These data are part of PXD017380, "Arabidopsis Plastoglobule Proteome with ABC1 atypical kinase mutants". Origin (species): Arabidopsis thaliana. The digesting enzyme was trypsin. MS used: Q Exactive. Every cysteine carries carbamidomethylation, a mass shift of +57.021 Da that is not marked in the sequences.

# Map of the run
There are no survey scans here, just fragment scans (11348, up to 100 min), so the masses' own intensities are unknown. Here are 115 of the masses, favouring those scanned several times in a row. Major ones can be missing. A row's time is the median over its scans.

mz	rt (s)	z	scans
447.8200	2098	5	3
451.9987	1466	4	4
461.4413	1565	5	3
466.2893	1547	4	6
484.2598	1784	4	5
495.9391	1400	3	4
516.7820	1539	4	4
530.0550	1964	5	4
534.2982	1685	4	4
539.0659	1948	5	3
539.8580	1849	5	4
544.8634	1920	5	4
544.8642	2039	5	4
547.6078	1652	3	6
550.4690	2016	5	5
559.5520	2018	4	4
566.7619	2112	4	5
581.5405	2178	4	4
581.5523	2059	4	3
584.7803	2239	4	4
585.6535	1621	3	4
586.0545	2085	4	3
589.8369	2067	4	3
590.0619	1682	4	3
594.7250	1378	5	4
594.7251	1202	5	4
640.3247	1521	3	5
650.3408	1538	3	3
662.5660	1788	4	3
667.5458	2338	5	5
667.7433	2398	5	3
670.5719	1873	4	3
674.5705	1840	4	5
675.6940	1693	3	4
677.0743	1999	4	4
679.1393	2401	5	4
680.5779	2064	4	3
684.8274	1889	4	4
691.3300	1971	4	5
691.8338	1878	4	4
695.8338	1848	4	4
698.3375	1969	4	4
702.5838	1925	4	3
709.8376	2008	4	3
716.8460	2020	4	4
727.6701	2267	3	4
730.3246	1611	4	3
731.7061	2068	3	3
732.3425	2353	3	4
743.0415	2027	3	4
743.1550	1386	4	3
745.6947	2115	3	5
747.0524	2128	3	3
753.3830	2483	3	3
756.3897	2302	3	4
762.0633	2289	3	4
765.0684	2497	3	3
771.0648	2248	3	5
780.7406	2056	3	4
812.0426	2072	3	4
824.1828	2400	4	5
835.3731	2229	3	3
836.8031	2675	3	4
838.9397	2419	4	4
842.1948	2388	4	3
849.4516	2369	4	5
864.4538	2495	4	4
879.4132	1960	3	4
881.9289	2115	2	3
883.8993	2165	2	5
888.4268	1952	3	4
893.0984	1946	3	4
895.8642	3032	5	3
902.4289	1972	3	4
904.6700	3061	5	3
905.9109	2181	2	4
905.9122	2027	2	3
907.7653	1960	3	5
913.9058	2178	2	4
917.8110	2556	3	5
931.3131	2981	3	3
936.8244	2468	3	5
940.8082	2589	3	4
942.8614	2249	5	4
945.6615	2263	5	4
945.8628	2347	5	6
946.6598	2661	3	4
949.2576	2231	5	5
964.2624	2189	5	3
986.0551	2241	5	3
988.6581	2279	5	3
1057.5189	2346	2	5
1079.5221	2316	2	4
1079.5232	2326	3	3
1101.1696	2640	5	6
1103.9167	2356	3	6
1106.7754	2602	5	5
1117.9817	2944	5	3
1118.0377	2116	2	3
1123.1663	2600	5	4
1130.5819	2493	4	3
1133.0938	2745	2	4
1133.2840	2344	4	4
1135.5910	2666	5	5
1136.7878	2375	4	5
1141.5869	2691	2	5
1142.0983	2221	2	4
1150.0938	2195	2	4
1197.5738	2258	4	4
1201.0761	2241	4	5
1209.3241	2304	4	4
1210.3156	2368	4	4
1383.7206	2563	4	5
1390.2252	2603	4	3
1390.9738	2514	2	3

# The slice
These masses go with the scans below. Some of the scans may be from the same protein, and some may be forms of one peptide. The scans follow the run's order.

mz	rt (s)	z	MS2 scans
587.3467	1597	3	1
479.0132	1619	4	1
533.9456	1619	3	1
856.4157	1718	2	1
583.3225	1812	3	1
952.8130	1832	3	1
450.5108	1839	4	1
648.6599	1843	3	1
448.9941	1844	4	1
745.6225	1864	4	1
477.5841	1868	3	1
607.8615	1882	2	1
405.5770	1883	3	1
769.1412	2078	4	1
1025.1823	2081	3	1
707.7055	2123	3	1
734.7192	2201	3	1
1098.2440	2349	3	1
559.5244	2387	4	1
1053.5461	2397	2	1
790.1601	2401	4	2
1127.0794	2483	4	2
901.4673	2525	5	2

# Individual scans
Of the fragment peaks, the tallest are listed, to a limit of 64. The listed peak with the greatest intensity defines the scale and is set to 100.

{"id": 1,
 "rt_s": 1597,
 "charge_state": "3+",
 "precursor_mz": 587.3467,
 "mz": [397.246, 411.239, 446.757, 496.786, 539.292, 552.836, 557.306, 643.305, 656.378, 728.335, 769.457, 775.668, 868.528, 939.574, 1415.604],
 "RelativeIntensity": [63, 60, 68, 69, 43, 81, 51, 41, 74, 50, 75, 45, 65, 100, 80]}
Assignments: {"y5+": 557.306, "y6+": 656.378, "y7+": 769.457, "y8+": 868.528, "y9+": 939.574, "b7++": 411.239, "b8++": 446.757, "b10++": 552.836, "y5-H2O+": 539.292}
Proposed peptide: KKQEGLHAVIVEVGPR
Certainty: 0.90
Lower-ranked matches: none close
Source protein: Probable phosphoribosylformylglycinamidine synthase, chloroplastic/mitochondrial (At1g74260, Q9M8D3)

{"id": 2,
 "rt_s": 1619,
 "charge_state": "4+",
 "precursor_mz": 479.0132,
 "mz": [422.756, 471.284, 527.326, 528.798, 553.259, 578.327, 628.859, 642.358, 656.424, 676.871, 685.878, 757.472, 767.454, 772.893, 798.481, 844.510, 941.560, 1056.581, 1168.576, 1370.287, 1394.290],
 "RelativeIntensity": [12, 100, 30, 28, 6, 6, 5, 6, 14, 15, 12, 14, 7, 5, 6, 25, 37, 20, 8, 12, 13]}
Assignments: {"y6+": 656.424, "y7+": 757.472, "y8+": 844.510, "y8++": 422.756, "y9+": 941.560, "y9++": 471.284, "y10+": 1056.581, "y10++": 528.798, "y11++": 578.327, "y12++": 628.859, "y13++": 685.878, "y13-H2O++": 676.871}
Proposed peptide: AVSWVNTVDPSTGKPAKR
Certainty: 0.90
Lower-ranked matches: none close
Source protein: Leucine--tRNA ligase, chloroplastic/mitochondrial (EMB2369, Q9XEA0)

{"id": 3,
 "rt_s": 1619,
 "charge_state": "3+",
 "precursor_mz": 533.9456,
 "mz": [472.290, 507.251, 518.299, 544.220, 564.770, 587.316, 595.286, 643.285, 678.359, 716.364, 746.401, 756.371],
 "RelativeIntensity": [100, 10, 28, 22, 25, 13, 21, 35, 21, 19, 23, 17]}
Assignments: {"y4+": 472.290, "y5+": 587.316, "y6+": 716.364, "b5+": 544.220, "b6+": 643.285, "b7+": 756.371, "b9++": 507.251, "b10++": 564.770}
Proposed peptide: SGDHFVLKEDPSIR
Certainty: 0.90
Lower-ranked matches: none close
Source protein: Leucine--tRNA ligase, chloroplastic/mitochondrial (EMB2369, Q9XEA0)

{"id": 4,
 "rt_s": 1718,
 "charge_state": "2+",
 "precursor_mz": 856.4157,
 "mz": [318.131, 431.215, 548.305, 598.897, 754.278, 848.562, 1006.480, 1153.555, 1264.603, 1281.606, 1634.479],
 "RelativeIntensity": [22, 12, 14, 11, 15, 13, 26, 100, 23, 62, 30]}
Assignments: {"y5+": 548.305, "y9+": 1006.480, "y10+": 1153.555, "y11+": 1281.606, "b3+": 318.131, "b4+": 431.215}
Proposed peptide: TSELQFNNTETNSVK
Certainty: 0.90
Lower-ranked matches: none close
Source protein: Protein SWOLLEN 1 (SWO1, F4JP43)

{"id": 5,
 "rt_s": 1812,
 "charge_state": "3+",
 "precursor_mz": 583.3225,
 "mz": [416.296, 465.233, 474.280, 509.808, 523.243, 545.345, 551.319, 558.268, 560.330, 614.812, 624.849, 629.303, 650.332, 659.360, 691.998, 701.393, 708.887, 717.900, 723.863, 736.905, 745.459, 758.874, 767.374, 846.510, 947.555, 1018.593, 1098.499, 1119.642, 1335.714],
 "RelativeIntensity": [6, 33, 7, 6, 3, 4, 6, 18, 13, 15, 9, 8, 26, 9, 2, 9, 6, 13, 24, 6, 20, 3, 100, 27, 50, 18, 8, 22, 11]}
Assignments: {"y3+": 416.296, "y4+": 545.345, "y6+": 745.459, "y7+": 846.510, "y8+": 947.555, "y8++": 474.280, "y9+": 1018.593, "y9++": 509.808, "y10+": 1119.642, "y10++": 560.330, "y11++": 624.849, "y12+": 1335.714, "y13++": 717.900, "y10-H2O++": 551.319, "y12-H2O++": 659.360, "y13-H2O++": 708.887}
Proposed peptide: EALVSETATTSIELKR
Certainty: 0.99
Lower-ranked matches: none close
Source protein: Leucine--tRNA ligase, chloroplastic/mitochondrial (EMB2369, Q9XEA0)

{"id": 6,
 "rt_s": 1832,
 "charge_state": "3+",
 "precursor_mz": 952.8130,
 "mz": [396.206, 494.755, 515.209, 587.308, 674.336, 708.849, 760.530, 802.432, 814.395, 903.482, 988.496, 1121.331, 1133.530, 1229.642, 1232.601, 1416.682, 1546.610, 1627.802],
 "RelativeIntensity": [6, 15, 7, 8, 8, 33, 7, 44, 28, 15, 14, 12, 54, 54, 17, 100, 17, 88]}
Assignments: {"y8+": 802.432, "y9+": 903.482, "y11+": 1133.530, "y12+": 1232.601, "y14+": 1416.682, "y14++": 708.849, "y16+": 1627.802, "y16++": 814.395, "b6+": 674.336, "b9+": 988.496, "b9++": 494.755, "b11+": 1229.642}
Proposed peptide: SLSKEETVNLQPNPSVDDTPGESSVVK
Certainty: 0.90
Lower-ranked matches: none close
Source protein: Protein SWOLLEN 1 (SWO1, F4JP43)

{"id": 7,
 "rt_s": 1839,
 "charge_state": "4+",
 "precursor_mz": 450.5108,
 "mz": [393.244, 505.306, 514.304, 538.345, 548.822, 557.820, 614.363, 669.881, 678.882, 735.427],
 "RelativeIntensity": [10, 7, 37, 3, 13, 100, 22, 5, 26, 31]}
Assignments: {"y6++": 393.244, "y8++": 514.304, "y9++": 557.820, "y10++": 614.363, "y11++": 678.882, "y12++": 735.427, "y11-H2O++": 669.881}
Proposed peptide: NSKIEISELNRVIQR
Certainty: 0.90
Lower-ranked matches: none close
Source protein: Keratin, type II cytoskeletal 1 (KRT1, P04264, Homo sapiens) (or a close relative), a common contaminant

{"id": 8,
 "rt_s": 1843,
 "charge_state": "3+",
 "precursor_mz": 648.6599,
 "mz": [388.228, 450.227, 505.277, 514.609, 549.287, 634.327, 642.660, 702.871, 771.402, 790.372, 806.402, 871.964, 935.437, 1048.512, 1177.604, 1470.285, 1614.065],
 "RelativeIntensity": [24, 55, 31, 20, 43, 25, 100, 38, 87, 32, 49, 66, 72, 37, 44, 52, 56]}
Assignments: {"y4+": 450.227, "y5+": 549.287, "y7+": 806.402, "y8+": 935.437, "y9+": 1048.512, "y12++": 702.871, "y13++": 771.402, "b9++": 505.277, "b11++": 634.327, "p-H2O+++": 642.660}
Proposed peptide: DSSIHVKELEEQVESSK
Certainty: 0.90
Lower-ranked matches: none close
Source protein: COP1-interactive protein 1 (CIP1, F4JZY1)

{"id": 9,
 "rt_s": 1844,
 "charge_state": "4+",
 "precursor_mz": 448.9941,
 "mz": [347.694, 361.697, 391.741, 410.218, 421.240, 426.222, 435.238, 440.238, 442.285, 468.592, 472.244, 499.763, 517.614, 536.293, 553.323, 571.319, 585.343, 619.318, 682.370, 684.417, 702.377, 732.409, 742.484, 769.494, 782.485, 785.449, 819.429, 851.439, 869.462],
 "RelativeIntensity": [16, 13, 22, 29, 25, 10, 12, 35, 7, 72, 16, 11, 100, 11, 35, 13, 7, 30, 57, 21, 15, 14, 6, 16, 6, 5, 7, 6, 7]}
Assignments: {"y3+": 440.238, "y4+": 553.323, "y5+": 682.370, "y6+": 819.429, "y6++": 410.218, "y11++": 702.377, "y11+++": 468.592, "y12+++": 517.614, "y4-NH3+": 536.293}
Proposed peptide: ELFSLRDIHEIHQR
Certainty: 0.90
Lower-ranked matches: none close
Source protein: COP1-interactive protein 1 (CIP1, F4JZY1)

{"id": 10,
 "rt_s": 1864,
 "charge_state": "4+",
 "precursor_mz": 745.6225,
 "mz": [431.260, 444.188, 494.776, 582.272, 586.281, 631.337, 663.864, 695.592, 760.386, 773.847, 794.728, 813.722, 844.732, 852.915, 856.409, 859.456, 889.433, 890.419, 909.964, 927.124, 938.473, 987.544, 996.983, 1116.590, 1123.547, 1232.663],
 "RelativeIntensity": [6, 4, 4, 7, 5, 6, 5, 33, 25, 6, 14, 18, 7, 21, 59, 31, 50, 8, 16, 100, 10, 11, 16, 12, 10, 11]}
Assignments: {"y4+": 431.260, "y6+": 631.337, "y7+": 760.386, "y8+": 859.456, "y9+": 987.544, "y10+": 1116.590, "y16++": 852.915, "y24+++": 856.409, "y25+++": 889.433, "y26+++": 927.124, "y26++++": 695.592, "b9+": 938.473}
Proposed peptide: SILVEGHSDSHIDSASEVEKVEAENIGK
Certainty: 0.90
Lower-ranked matches: none close
Source protein: Protein SWOLLEN 1 (SWO1, F4JP43)

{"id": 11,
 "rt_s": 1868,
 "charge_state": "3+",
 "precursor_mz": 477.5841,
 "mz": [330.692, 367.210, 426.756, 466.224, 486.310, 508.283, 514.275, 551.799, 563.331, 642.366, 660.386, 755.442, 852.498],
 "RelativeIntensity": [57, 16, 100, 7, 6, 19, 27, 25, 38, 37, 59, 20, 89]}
Assignments: {"y4+": 514.275, "y5+": 642.366, "y6+": 755.442, "y7+": 852.498, "y7++": 426.756, "y8++": 508.283, "y9++": 551.799, "int. PIKF": 486.310}
Proposed peptide: NDVSYPIKFYGK
Certainty: 0.99
Lower-ranked matches: none close
Source protein: Alpha-glucan phosphorylase 1 (PHS1, Q9LIB2)

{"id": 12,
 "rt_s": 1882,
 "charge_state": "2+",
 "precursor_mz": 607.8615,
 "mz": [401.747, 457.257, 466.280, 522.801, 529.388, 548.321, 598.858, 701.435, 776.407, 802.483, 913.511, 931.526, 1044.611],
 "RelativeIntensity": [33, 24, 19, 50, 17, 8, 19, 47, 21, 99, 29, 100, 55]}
Assignments: {"y4+": 529.388, "y6+": 701.435, "y7+": 802.483, "y7++": 401.747, "y8+": 931.526, "y9+": 1044.611, "y8-H2O+": 913.511, "y8-H2O++": 457.257, "p-H2O++": 598.858}
Proposed peptide: GLLETGDKILR
Certainty: 0.99
Lower-ranked matches: none close
Source protein: Bifunctional aspartokinase/homoserine dehydrogenase 1, chloroplastic (AKHSDH1, Q9SA18) (or a close relative)

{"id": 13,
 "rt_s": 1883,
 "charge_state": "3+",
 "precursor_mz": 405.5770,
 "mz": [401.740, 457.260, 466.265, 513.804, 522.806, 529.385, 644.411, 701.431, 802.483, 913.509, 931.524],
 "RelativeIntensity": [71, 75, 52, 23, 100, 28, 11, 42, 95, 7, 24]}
The same neutral mass as scan 12, at another charge and at about the same time. The peaks in common include scan 12's y4+, y6+, y7+, y7++ and y8+.
Assignments: {"y4+": 529.385, "y5+": 644.411, "y6+": 701.431, "y7+": 802.483, "y7++": 401.740, "y8+": 931.524, "y8++": 466.265, "y9++": 522.806, "y8-H2O+": 913.509, "y8-H2O++": 457.260, "y9-H2O++": 513.804}
Proposed peptide: GLLETGDKILR
Certainty: 0.99
Lower-ranked matches: none close
Source protein: Bifunctional aspartokinase/homoserine dehydrogenase 1, chloroplastic (AKHSDH1, Q9SA18) (or a close relative)

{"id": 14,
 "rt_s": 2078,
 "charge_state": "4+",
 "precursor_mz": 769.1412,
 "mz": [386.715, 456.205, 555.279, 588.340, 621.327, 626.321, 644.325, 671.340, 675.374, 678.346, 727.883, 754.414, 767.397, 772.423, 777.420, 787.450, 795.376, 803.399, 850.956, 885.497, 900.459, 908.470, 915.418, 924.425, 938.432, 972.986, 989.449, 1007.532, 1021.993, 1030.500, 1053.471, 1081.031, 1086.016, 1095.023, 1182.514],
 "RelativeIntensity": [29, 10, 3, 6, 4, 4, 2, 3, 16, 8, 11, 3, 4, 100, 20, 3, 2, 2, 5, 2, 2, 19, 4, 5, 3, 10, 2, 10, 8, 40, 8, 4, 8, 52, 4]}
Assignments: {"y6+": 588.340, "y7+": 675.374, "y8+": 772.423, "y8++": 386.715, "y9+": 885.497, "b7+": 787.450, "b9+": 1007.532, "b11++": 621.327, "b12++": 678.346, "b13++": 727.883, "b14++": 777.420, "b15++": 850.956, "b16++": 908.470, "b17++": 972.986, "b18++": 1030.500, "b19++": 1095.023, "y8-H2O+": 754.414, "b18-NH3++": 1021.993, "b19-H2O++": 1086.016, "int. PSGVDV": 555.279}
Proposed peptide: IVFKNNAGYPHNVVFDEDEIPSGVDVAK
Certainty: 0.99
Lower-ranked matches: none close
Source protein: Plastocyanin major isoform, chloroplastic (DRT112, P42699)

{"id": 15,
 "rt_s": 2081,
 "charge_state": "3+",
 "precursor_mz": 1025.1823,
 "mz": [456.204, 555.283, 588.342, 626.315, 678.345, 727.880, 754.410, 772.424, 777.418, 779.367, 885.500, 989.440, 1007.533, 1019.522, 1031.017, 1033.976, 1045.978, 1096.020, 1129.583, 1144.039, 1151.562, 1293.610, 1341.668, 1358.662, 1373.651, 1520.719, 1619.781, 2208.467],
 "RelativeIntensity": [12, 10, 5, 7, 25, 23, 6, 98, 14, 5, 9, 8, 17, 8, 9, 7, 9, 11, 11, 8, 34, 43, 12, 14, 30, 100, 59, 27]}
The same neutral mass as scan 14, at another charge and at about the same time. Shared peaks include that scan's b9+, b12++, b13++, b14++, y6+, y8+ and y9+.
Assignments: {"y6+": 588.342, "y8+": 772.424, "y9+": 885.500, "y11+": 1129.583, "y13+": 1373.651, "y14+": 1520.719, "y15+": 1619.781, "y21++": 1144.039, "y24++": 1293.610, "b9+": 1007.533, "b12++": 678.345, "b13++": 727.880, "b14++": 777.418, "b20++": 1151.562, "y8-H2O+": 754.410, "p-NH3+++": 1019.522}
Proposed peptide: IVFKNNAGYPHNVVFDEDEIPSGVDVAK
Certainty: 0.90
Lower-ranked matches: none close
Source protein: Plastocyanin major isoform, chloroplastic (DRT112, P42699)

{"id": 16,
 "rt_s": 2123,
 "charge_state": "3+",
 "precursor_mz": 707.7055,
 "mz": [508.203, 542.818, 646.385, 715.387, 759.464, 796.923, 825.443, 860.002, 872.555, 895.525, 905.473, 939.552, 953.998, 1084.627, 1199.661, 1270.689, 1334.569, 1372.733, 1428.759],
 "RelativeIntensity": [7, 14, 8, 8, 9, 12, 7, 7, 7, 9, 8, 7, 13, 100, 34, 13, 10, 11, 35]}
Assignments: {"y5+": 646.385, "y6+": 759.464, "y7+": 872.555, "y9+": 1084.627, "y9++": 542.818, "y10+": 1199.661, "y11+": 1270.689, "y13+": 1428.759, "y17++": 953.998}
Proposed peptide: TIVSEYGTADPDLLEEKLK
Certainty: 0.90
Lower-ranked matches: none close
Source protein: Alpha-glucan phosphorylase 1 (PHS1, Q9LIB2)

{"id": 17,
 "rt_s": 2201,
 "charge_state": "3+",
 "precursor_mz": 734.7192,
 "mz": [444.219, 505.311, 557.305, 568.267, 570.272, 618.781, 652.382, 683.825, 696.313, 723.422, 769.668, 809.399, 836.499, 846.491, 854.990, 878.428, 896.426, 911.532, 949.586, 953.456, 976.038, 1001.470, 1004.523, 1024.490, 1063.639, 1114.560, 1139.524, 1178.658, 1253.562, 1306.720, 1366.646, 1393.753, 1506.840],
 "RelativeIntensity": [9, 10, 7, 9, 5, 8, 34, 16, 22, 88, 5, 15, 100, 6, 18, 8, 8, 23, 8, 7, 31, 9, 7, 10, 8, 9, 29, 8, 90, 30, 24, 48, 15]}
Assignments: {"y4+": 505.311, "y5+": 652.382, "y6+": 723.422, "y7+": 836.499, "y8+": 949.586, "y9+": 1063.639, "y10+": 1178.658, "y12+": 1306.720, "y13+": 1393.753, "y14+": 1506.840, "b6+": 696.313, "b7+": 809.399, "b8+": 896.426, "b9+": 953.456, "b10+": 1024.490, "b11+": 1139.524, "b12+": 1253.562, "b13+": 1366.646, "b13++": 683.825, "b8-H2O+": 878.428}
Proposed peptide: DHPFAQLSGADNIIAFTTKR
Certainty: 0.98
Lower-ranked matches: none close
Source protein: Bifunctional aspartokinase/homoserine dehydrogenase 1, chloroplastic (AKHSDH1, Q9SA18)

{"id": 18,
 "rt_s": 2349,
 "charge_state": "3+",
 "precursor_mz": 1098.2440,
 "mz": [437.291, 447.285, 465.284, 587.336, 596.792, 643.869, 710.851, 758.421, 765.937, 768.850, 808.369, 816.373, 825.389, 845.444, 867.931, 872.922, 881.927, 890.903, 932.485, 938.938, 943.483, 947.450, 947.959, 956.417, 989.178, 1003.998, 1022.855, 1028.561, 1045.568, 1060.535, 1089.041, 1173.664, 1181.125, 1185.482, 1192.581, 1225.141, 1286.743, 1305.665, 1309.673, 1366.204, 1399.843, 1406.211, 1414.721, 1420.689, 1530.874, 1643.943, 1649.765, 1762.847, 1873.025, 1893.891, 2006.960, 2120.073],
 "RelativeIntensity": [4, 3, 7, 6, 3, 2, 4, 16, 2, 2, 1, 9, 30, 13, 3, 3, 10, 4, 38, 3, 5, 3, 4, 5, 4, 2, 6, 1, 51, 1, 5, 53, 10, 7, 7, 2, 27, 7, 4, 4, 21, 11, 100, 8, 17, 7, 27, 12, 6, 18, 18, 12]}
Assignments: {"y7+": 758.421, "y8+": 845.444, "y9+": 932.485, "y10+": 1045.568, "y11+": 1173.664, "y11++": 587.336, "y12+": 1286.743, "y12++": 643.869, "y13+": 1399.843, "y14+": 1530.874, "y14++": 765.937, "y15+": 1643.943, "y17+": 1873.025, "y25++": 1366.204, "y26++": 1414.721, "y28+++": 1022.855, "b4+": 465.284, "b11+": 1192.581, "b11++": 596.792, "b12+": 1305.665, "b13+": 1420.689, "b13++": 710.851, "b15+": 1649.765, "b15++": 825.389, "b16+": 1762.847, "b16++": 881.927, "b17+": 1893.891, "b17++": 947.450, "b18+": 2006.960, "b18++": 1003.998, "b19+": 2120.073, "b19++": 1060.535, "b21++": 1181.125, "y26-NH3++": 1406.211, "b15-H2O++": 816.373, "b16-H2O++": 872.922, "b17-NH3++": 938.938, "a4+": 437.291, "b17++ M+1": 947.959}
Proposed peptide: IITHPN[-17.0265]FNGNTLDNDIMLIKLSSPATLNSR
Certainty: 0.15
Lower-ranked matches: IITHPNFNGN[-17.0265]TLDNDIMLIKLSSPATLNSR (0.15); IITHPNFN[-17.0265]GNTLDNDIMLIKLSSPATLNSR (0.15)
These differ only in where the modification sits.
Source protein: Trypsin (P00761, Sus scrofa), a common contaminant, if the peptide is right

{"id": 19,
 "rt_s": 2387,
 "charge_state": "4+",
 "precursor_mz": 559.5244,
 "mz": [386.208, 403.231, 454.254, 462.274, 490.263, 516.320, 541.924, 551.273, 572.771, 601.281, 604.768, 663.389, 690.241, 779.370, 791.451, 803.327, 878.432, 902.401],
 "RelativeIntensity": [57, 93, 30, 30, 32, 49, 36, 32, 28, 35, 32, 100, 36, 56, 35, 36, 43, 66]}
Assignments: {"y4+": 403.231, "y5+": 516.320, "y6+": 663.389, "y7+": 791.451, "b7+": 803.327, "b8+": 902.401, "b10++": 572.771, "b11++": 601.281, "y4-NH3+": 386.208}
Proposed peptide: LGEHNIDVLEGNEQFINAAK with an aluminium ion in place of three protons (+23.958 Da) (unlocalised)
Certainty: 0.40
Lower-ranked matches: none close
Source protein: Trypsin (P00761, Sus scrofa), a common contaminant, if the peptide is right

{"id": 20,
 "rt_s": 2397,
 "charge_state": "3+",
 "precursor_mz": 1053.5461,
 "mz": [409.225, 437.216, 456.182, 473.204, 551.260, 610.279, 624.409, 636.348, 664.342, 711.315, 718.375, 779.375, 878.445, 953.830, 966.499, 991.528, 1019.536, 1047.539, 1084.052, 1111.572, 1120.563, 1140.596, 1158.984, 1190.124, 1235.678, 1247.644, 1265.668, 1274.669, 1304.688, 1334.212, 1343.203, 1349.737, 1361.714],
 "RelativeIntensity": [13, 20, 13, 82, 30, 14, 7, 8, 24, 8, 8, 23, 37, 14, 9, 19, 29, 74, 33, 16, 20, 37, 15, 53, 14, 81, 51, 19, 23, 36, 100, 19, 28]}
Assignments: {"y6+": 779.375, "y7+": 878.445, "y8+": 991.528, "y23++": 1343.203, "b19++": 1084.052, "b20++": 1140.596, "b21++": 1190.124, "y23-H2O++": 1334.212, "p-NH3+++": 1047.539}
Proposed peptide: TELETFFGQNALESKDLSRIVNSFHFK isolated at M+1
Certainty: 0.50
Lower-ranked matches: none close
Source protein: Aldehyde dehydrogenase family 3 member I1, chloroplastic (ALDH3I1, Q8W033), if the peptide is right

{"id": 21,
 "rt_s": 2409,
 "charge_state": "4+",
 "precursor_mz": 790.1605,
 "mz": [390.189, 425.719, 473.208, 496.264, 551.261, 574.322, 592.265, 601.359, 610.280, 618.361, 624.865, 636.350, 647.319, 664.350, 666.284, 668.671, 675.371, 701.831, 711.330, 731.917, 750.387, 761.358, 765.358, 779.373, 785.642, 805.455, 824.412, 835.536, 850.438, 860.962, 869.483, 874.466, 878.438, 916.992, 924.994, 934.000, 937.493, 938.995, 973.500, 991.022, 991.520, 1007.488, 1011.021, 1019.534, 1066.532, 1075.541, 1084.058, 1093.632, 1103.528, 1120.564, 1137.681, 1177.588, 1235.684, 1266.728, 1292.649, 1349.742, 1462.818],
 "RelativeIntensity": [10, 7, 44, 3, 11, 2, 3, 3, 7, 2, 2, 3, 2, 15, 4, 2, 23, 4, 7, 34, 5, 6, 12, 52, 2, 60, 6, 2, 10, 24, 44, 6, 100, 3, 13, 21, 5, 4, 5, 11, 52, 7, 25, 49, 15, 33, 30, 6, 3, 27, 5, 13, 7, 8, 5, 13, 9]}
Assignments: {"y6+": 779.373, "y6++": 390.189, "y7+": 878.438, "y8+": 991.520, "y8++": 496.264, "y17+++": 664.350, "y22++": 1292.649, "y5-H2O+": 647.319, "y6-H2O+": 761.358, "y8-H2O+": 973.500, "p-H2O++++": 785.642}
Proposed peptide: TELETFFGQNALESKDLSRIVNSFHFK
Certainty: 0.75
Lower-ranked matches: none close
Source protein: Aldehyde dehydrogenase family 3 member I1, chloroplastic (ALDH3I1, Q8W033), if the peptide is right

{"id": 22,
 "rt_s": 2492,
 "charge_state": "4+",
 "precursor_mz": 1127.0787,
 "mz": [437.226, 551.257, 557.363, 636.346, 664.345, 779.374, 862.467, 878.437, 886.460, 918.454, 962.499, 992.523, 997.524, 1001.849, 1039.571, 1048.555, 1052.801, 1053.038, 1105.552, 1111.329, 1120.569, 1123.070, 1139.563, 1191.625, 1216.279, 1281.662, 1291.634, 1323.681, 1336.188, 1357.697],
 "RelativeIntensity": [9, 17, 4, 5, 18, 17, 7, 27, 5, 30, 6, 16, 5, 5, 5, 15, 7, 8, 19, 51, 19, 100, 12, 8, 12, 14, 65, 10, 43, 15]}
Assignments: {"y7+": 862.467, "y10+": 1191.625, "b5+": 551.257, "b6+": 664.345, "b7+": 779.374, "b8+": 878.437, "b10+": 1120.569, "b12+": 1291.634, "b24++": 1336.188, "b28+++": 1048.555, "b30+++": 1105.552, "a6+": 636.346}
Proposed peptide: LGEHNIDVLEGNEQFINAAK[+14.0157]IITHPNFNGNTLDNDIM[+15.9949]LIK
Certainty: 0.20
Lower-ranked matches: LGEHNIDVLEGNE[+14.0157]QFINAAKIITHPNFNGNTLDNDIM[+15.9949]LIK (0.10)
These differ only in where the modification sits.
Source protein: Trypsin (P00761, Sus scrofa), a common contaminant, if the peptide is right

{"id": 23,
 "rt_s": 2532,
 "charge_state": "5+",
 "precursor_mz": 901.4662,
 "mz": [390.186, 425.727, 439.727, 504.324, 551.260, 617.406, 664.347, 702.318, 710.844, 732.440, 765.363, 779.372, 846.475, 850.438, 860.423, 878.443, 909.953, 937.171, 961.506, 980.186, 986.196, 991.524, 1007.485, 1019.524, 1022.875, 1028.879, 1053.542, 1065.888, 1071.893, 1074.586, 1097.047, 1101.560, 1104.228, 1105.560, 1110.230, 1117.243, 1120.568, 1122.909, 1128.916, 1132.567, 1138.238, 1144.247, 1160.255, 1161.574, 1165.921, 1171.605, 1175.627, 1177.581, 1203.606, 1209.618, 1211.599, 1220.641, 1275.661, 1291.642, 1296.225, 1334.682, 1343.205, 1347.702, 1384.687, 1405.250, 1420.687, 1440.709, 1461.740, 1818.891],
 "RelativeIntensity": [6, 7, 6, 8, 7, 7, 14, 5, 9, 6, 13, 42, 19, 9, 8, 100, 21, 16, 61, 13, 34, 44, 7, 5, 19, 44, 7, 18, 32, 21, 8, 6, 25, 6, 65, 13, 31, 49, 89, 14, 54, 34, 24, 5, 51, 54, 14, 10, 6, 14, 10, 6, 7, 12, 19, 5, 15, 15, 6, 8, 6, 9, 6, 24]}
Assignments: {"y31+++": 1171.605, "b5+": 551.260, "b6+": 664.347, "b7+": 779.372, "b7++": 390.186, "b8+": 878.443, "b8++": 439.727, "b9+": 991.524, "b10+": 1120.568, "b11+": 1177.581, "b12+": 1291.642, "b13+": 1420.687, "b13++": 710.844, "b8-H2O+": 860.423}
Proposed peptide: LGEHNIDVLEGNEQFINAAK[+6.0201]IITHPNFNGNTLDNDIM[+15.9949]LIK[+6.0201]
Certainty: 0.60
Lower-ranked matches: none close
Source protein: Trypsin (P00761, Sus scrofa), a common contaminant, if the peptide is right

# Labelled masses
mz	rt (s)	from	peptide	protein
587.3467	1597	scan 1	KKQEGLHAVIVEVGPR	At1g74260
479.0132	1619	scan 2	AVSWVNTVDPSTGKPAKR	EMB2369
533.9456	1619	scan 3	SGDHFVLKEDPSIR	EMB2369
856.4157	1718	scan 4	TSELQFNNTETNSVK	SWO1
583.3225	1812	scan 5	EALVSETATTSIELKR	EMB2369
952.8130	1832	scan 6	SLSKEETVNLQPNPSVDDTPGESSVVK	SWO1
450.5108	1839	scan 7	NSKIEISELNRVIQR	KRT1 of Homo sapiens (or a close relative), a contaminant
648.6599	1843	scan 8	DSSIHVKELEEQVESSK	CIP1
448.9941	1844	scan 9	ELFSLRDIHEIHQR	CIP1
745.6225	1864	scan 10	SILVEGHSDSHIDSASEVEKVEAENIGK	SWO1
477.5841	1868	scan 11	NDVSYPIKFYGK	PHS1
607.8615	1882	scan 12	GLLETGDKILR	AKHSDH1 (or a close relative)
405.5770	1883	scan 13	GLLETGDKILR	AKHSDH1 (or a close relative)
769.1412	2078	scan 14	IVFKNNAGYPHNVVFDEDEIPSGVDVAK	DRT112
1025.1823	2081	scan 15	IVFKNNAGYPHNVVFDEDEIPSGVDVAK	DRT112
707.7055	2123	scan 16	TIVSEYGTADPDLLEEKLK	PHS1
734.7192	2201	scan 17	DHPFAQLSGADNIIAFTTKR	AKHSDH1
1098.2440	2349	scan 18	IITHPN[-17.0265]FNGNTLDNDIMLIKLSSPATLNSR (only a guess)	Trypsin (P00761) of Sus scrofa, a contaminant, if the peptide is right
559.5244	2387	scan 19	LGEHNIDVLEGNEQFINAAK plus an aluminium ion in place of three protons (+23.958 Da), site not determined (only a guess)	Trypsin (P00761) of Sus scrofa, a contaminant, if the peptide is right
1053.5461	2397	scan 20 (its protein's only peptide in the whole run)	TELETFFGQNALESKDLSRIVNSFHFK isolated at M+1 (uncertain)	ALDH3I1, if the peptide is right (rests on one peptide)
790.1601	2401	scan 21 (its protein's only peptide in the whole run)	TELETFFGQNALESKDLSRIVNSFHFK (uncertain)	ALDH3I1, if the peptide is right (rests on one peptide)
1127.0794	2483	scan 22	LGEHNIDVLEGNEQFINAAK[+14.0157]IITHPNFNGNTLDNDIM[+15.9949]LIK (only a guess)	Trypsin (P00761) of Sus scrofa, a contaminant, if the peptide is right
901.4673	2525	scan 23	LGEHNIDVLEGNEQFINAAK[+6.0201]IITHPNFNGNTLDNDIM[+15.9949]LIK[+6.0201] (uncertain)	Trypsin (P00761) of Sus scrofa, a contaminant, if the peptide is right

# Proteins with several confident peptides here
- Scans 2, 3 and 5: 3 peptides of Leucine--tRNA ligase, chloroplastic/mitochondrial (EMB2369, Q9XEA0). These scans cover residues 68-83, 568-585 and 710-723 of its 973 residues.
- Scans 4, 6 and 10: 3 peptides of Protein SWOLLEN 1 (SWO1, F4JP43). These scans cover residues 151-177, 302-329 and 766-780 of its 2037 residues.
- Scans 8 and 9: 2 peptides of COP1-interactive protein 1 (CIP1, F4JZY1). These scans cover residues 418-431 and 520-536 of its 1586 residues.
- Scans 11 and 16: 2 peptides of Alpha-glucan phosphorylase 1 (PHS1, Q9LIB2). These scans cover residues 263-274 and 479-497 of its 962 residues.
- Scans 12, 13 and 17: 2 peptides of Bifunctional aspartokinase/homoserine dehydrogenase 1, chloroplastic (AKHSDH1, Q9SA18). These scans cover residues 710-720 and 855-874 of its 911 residues. 1 of the peptides could also come from a close relative.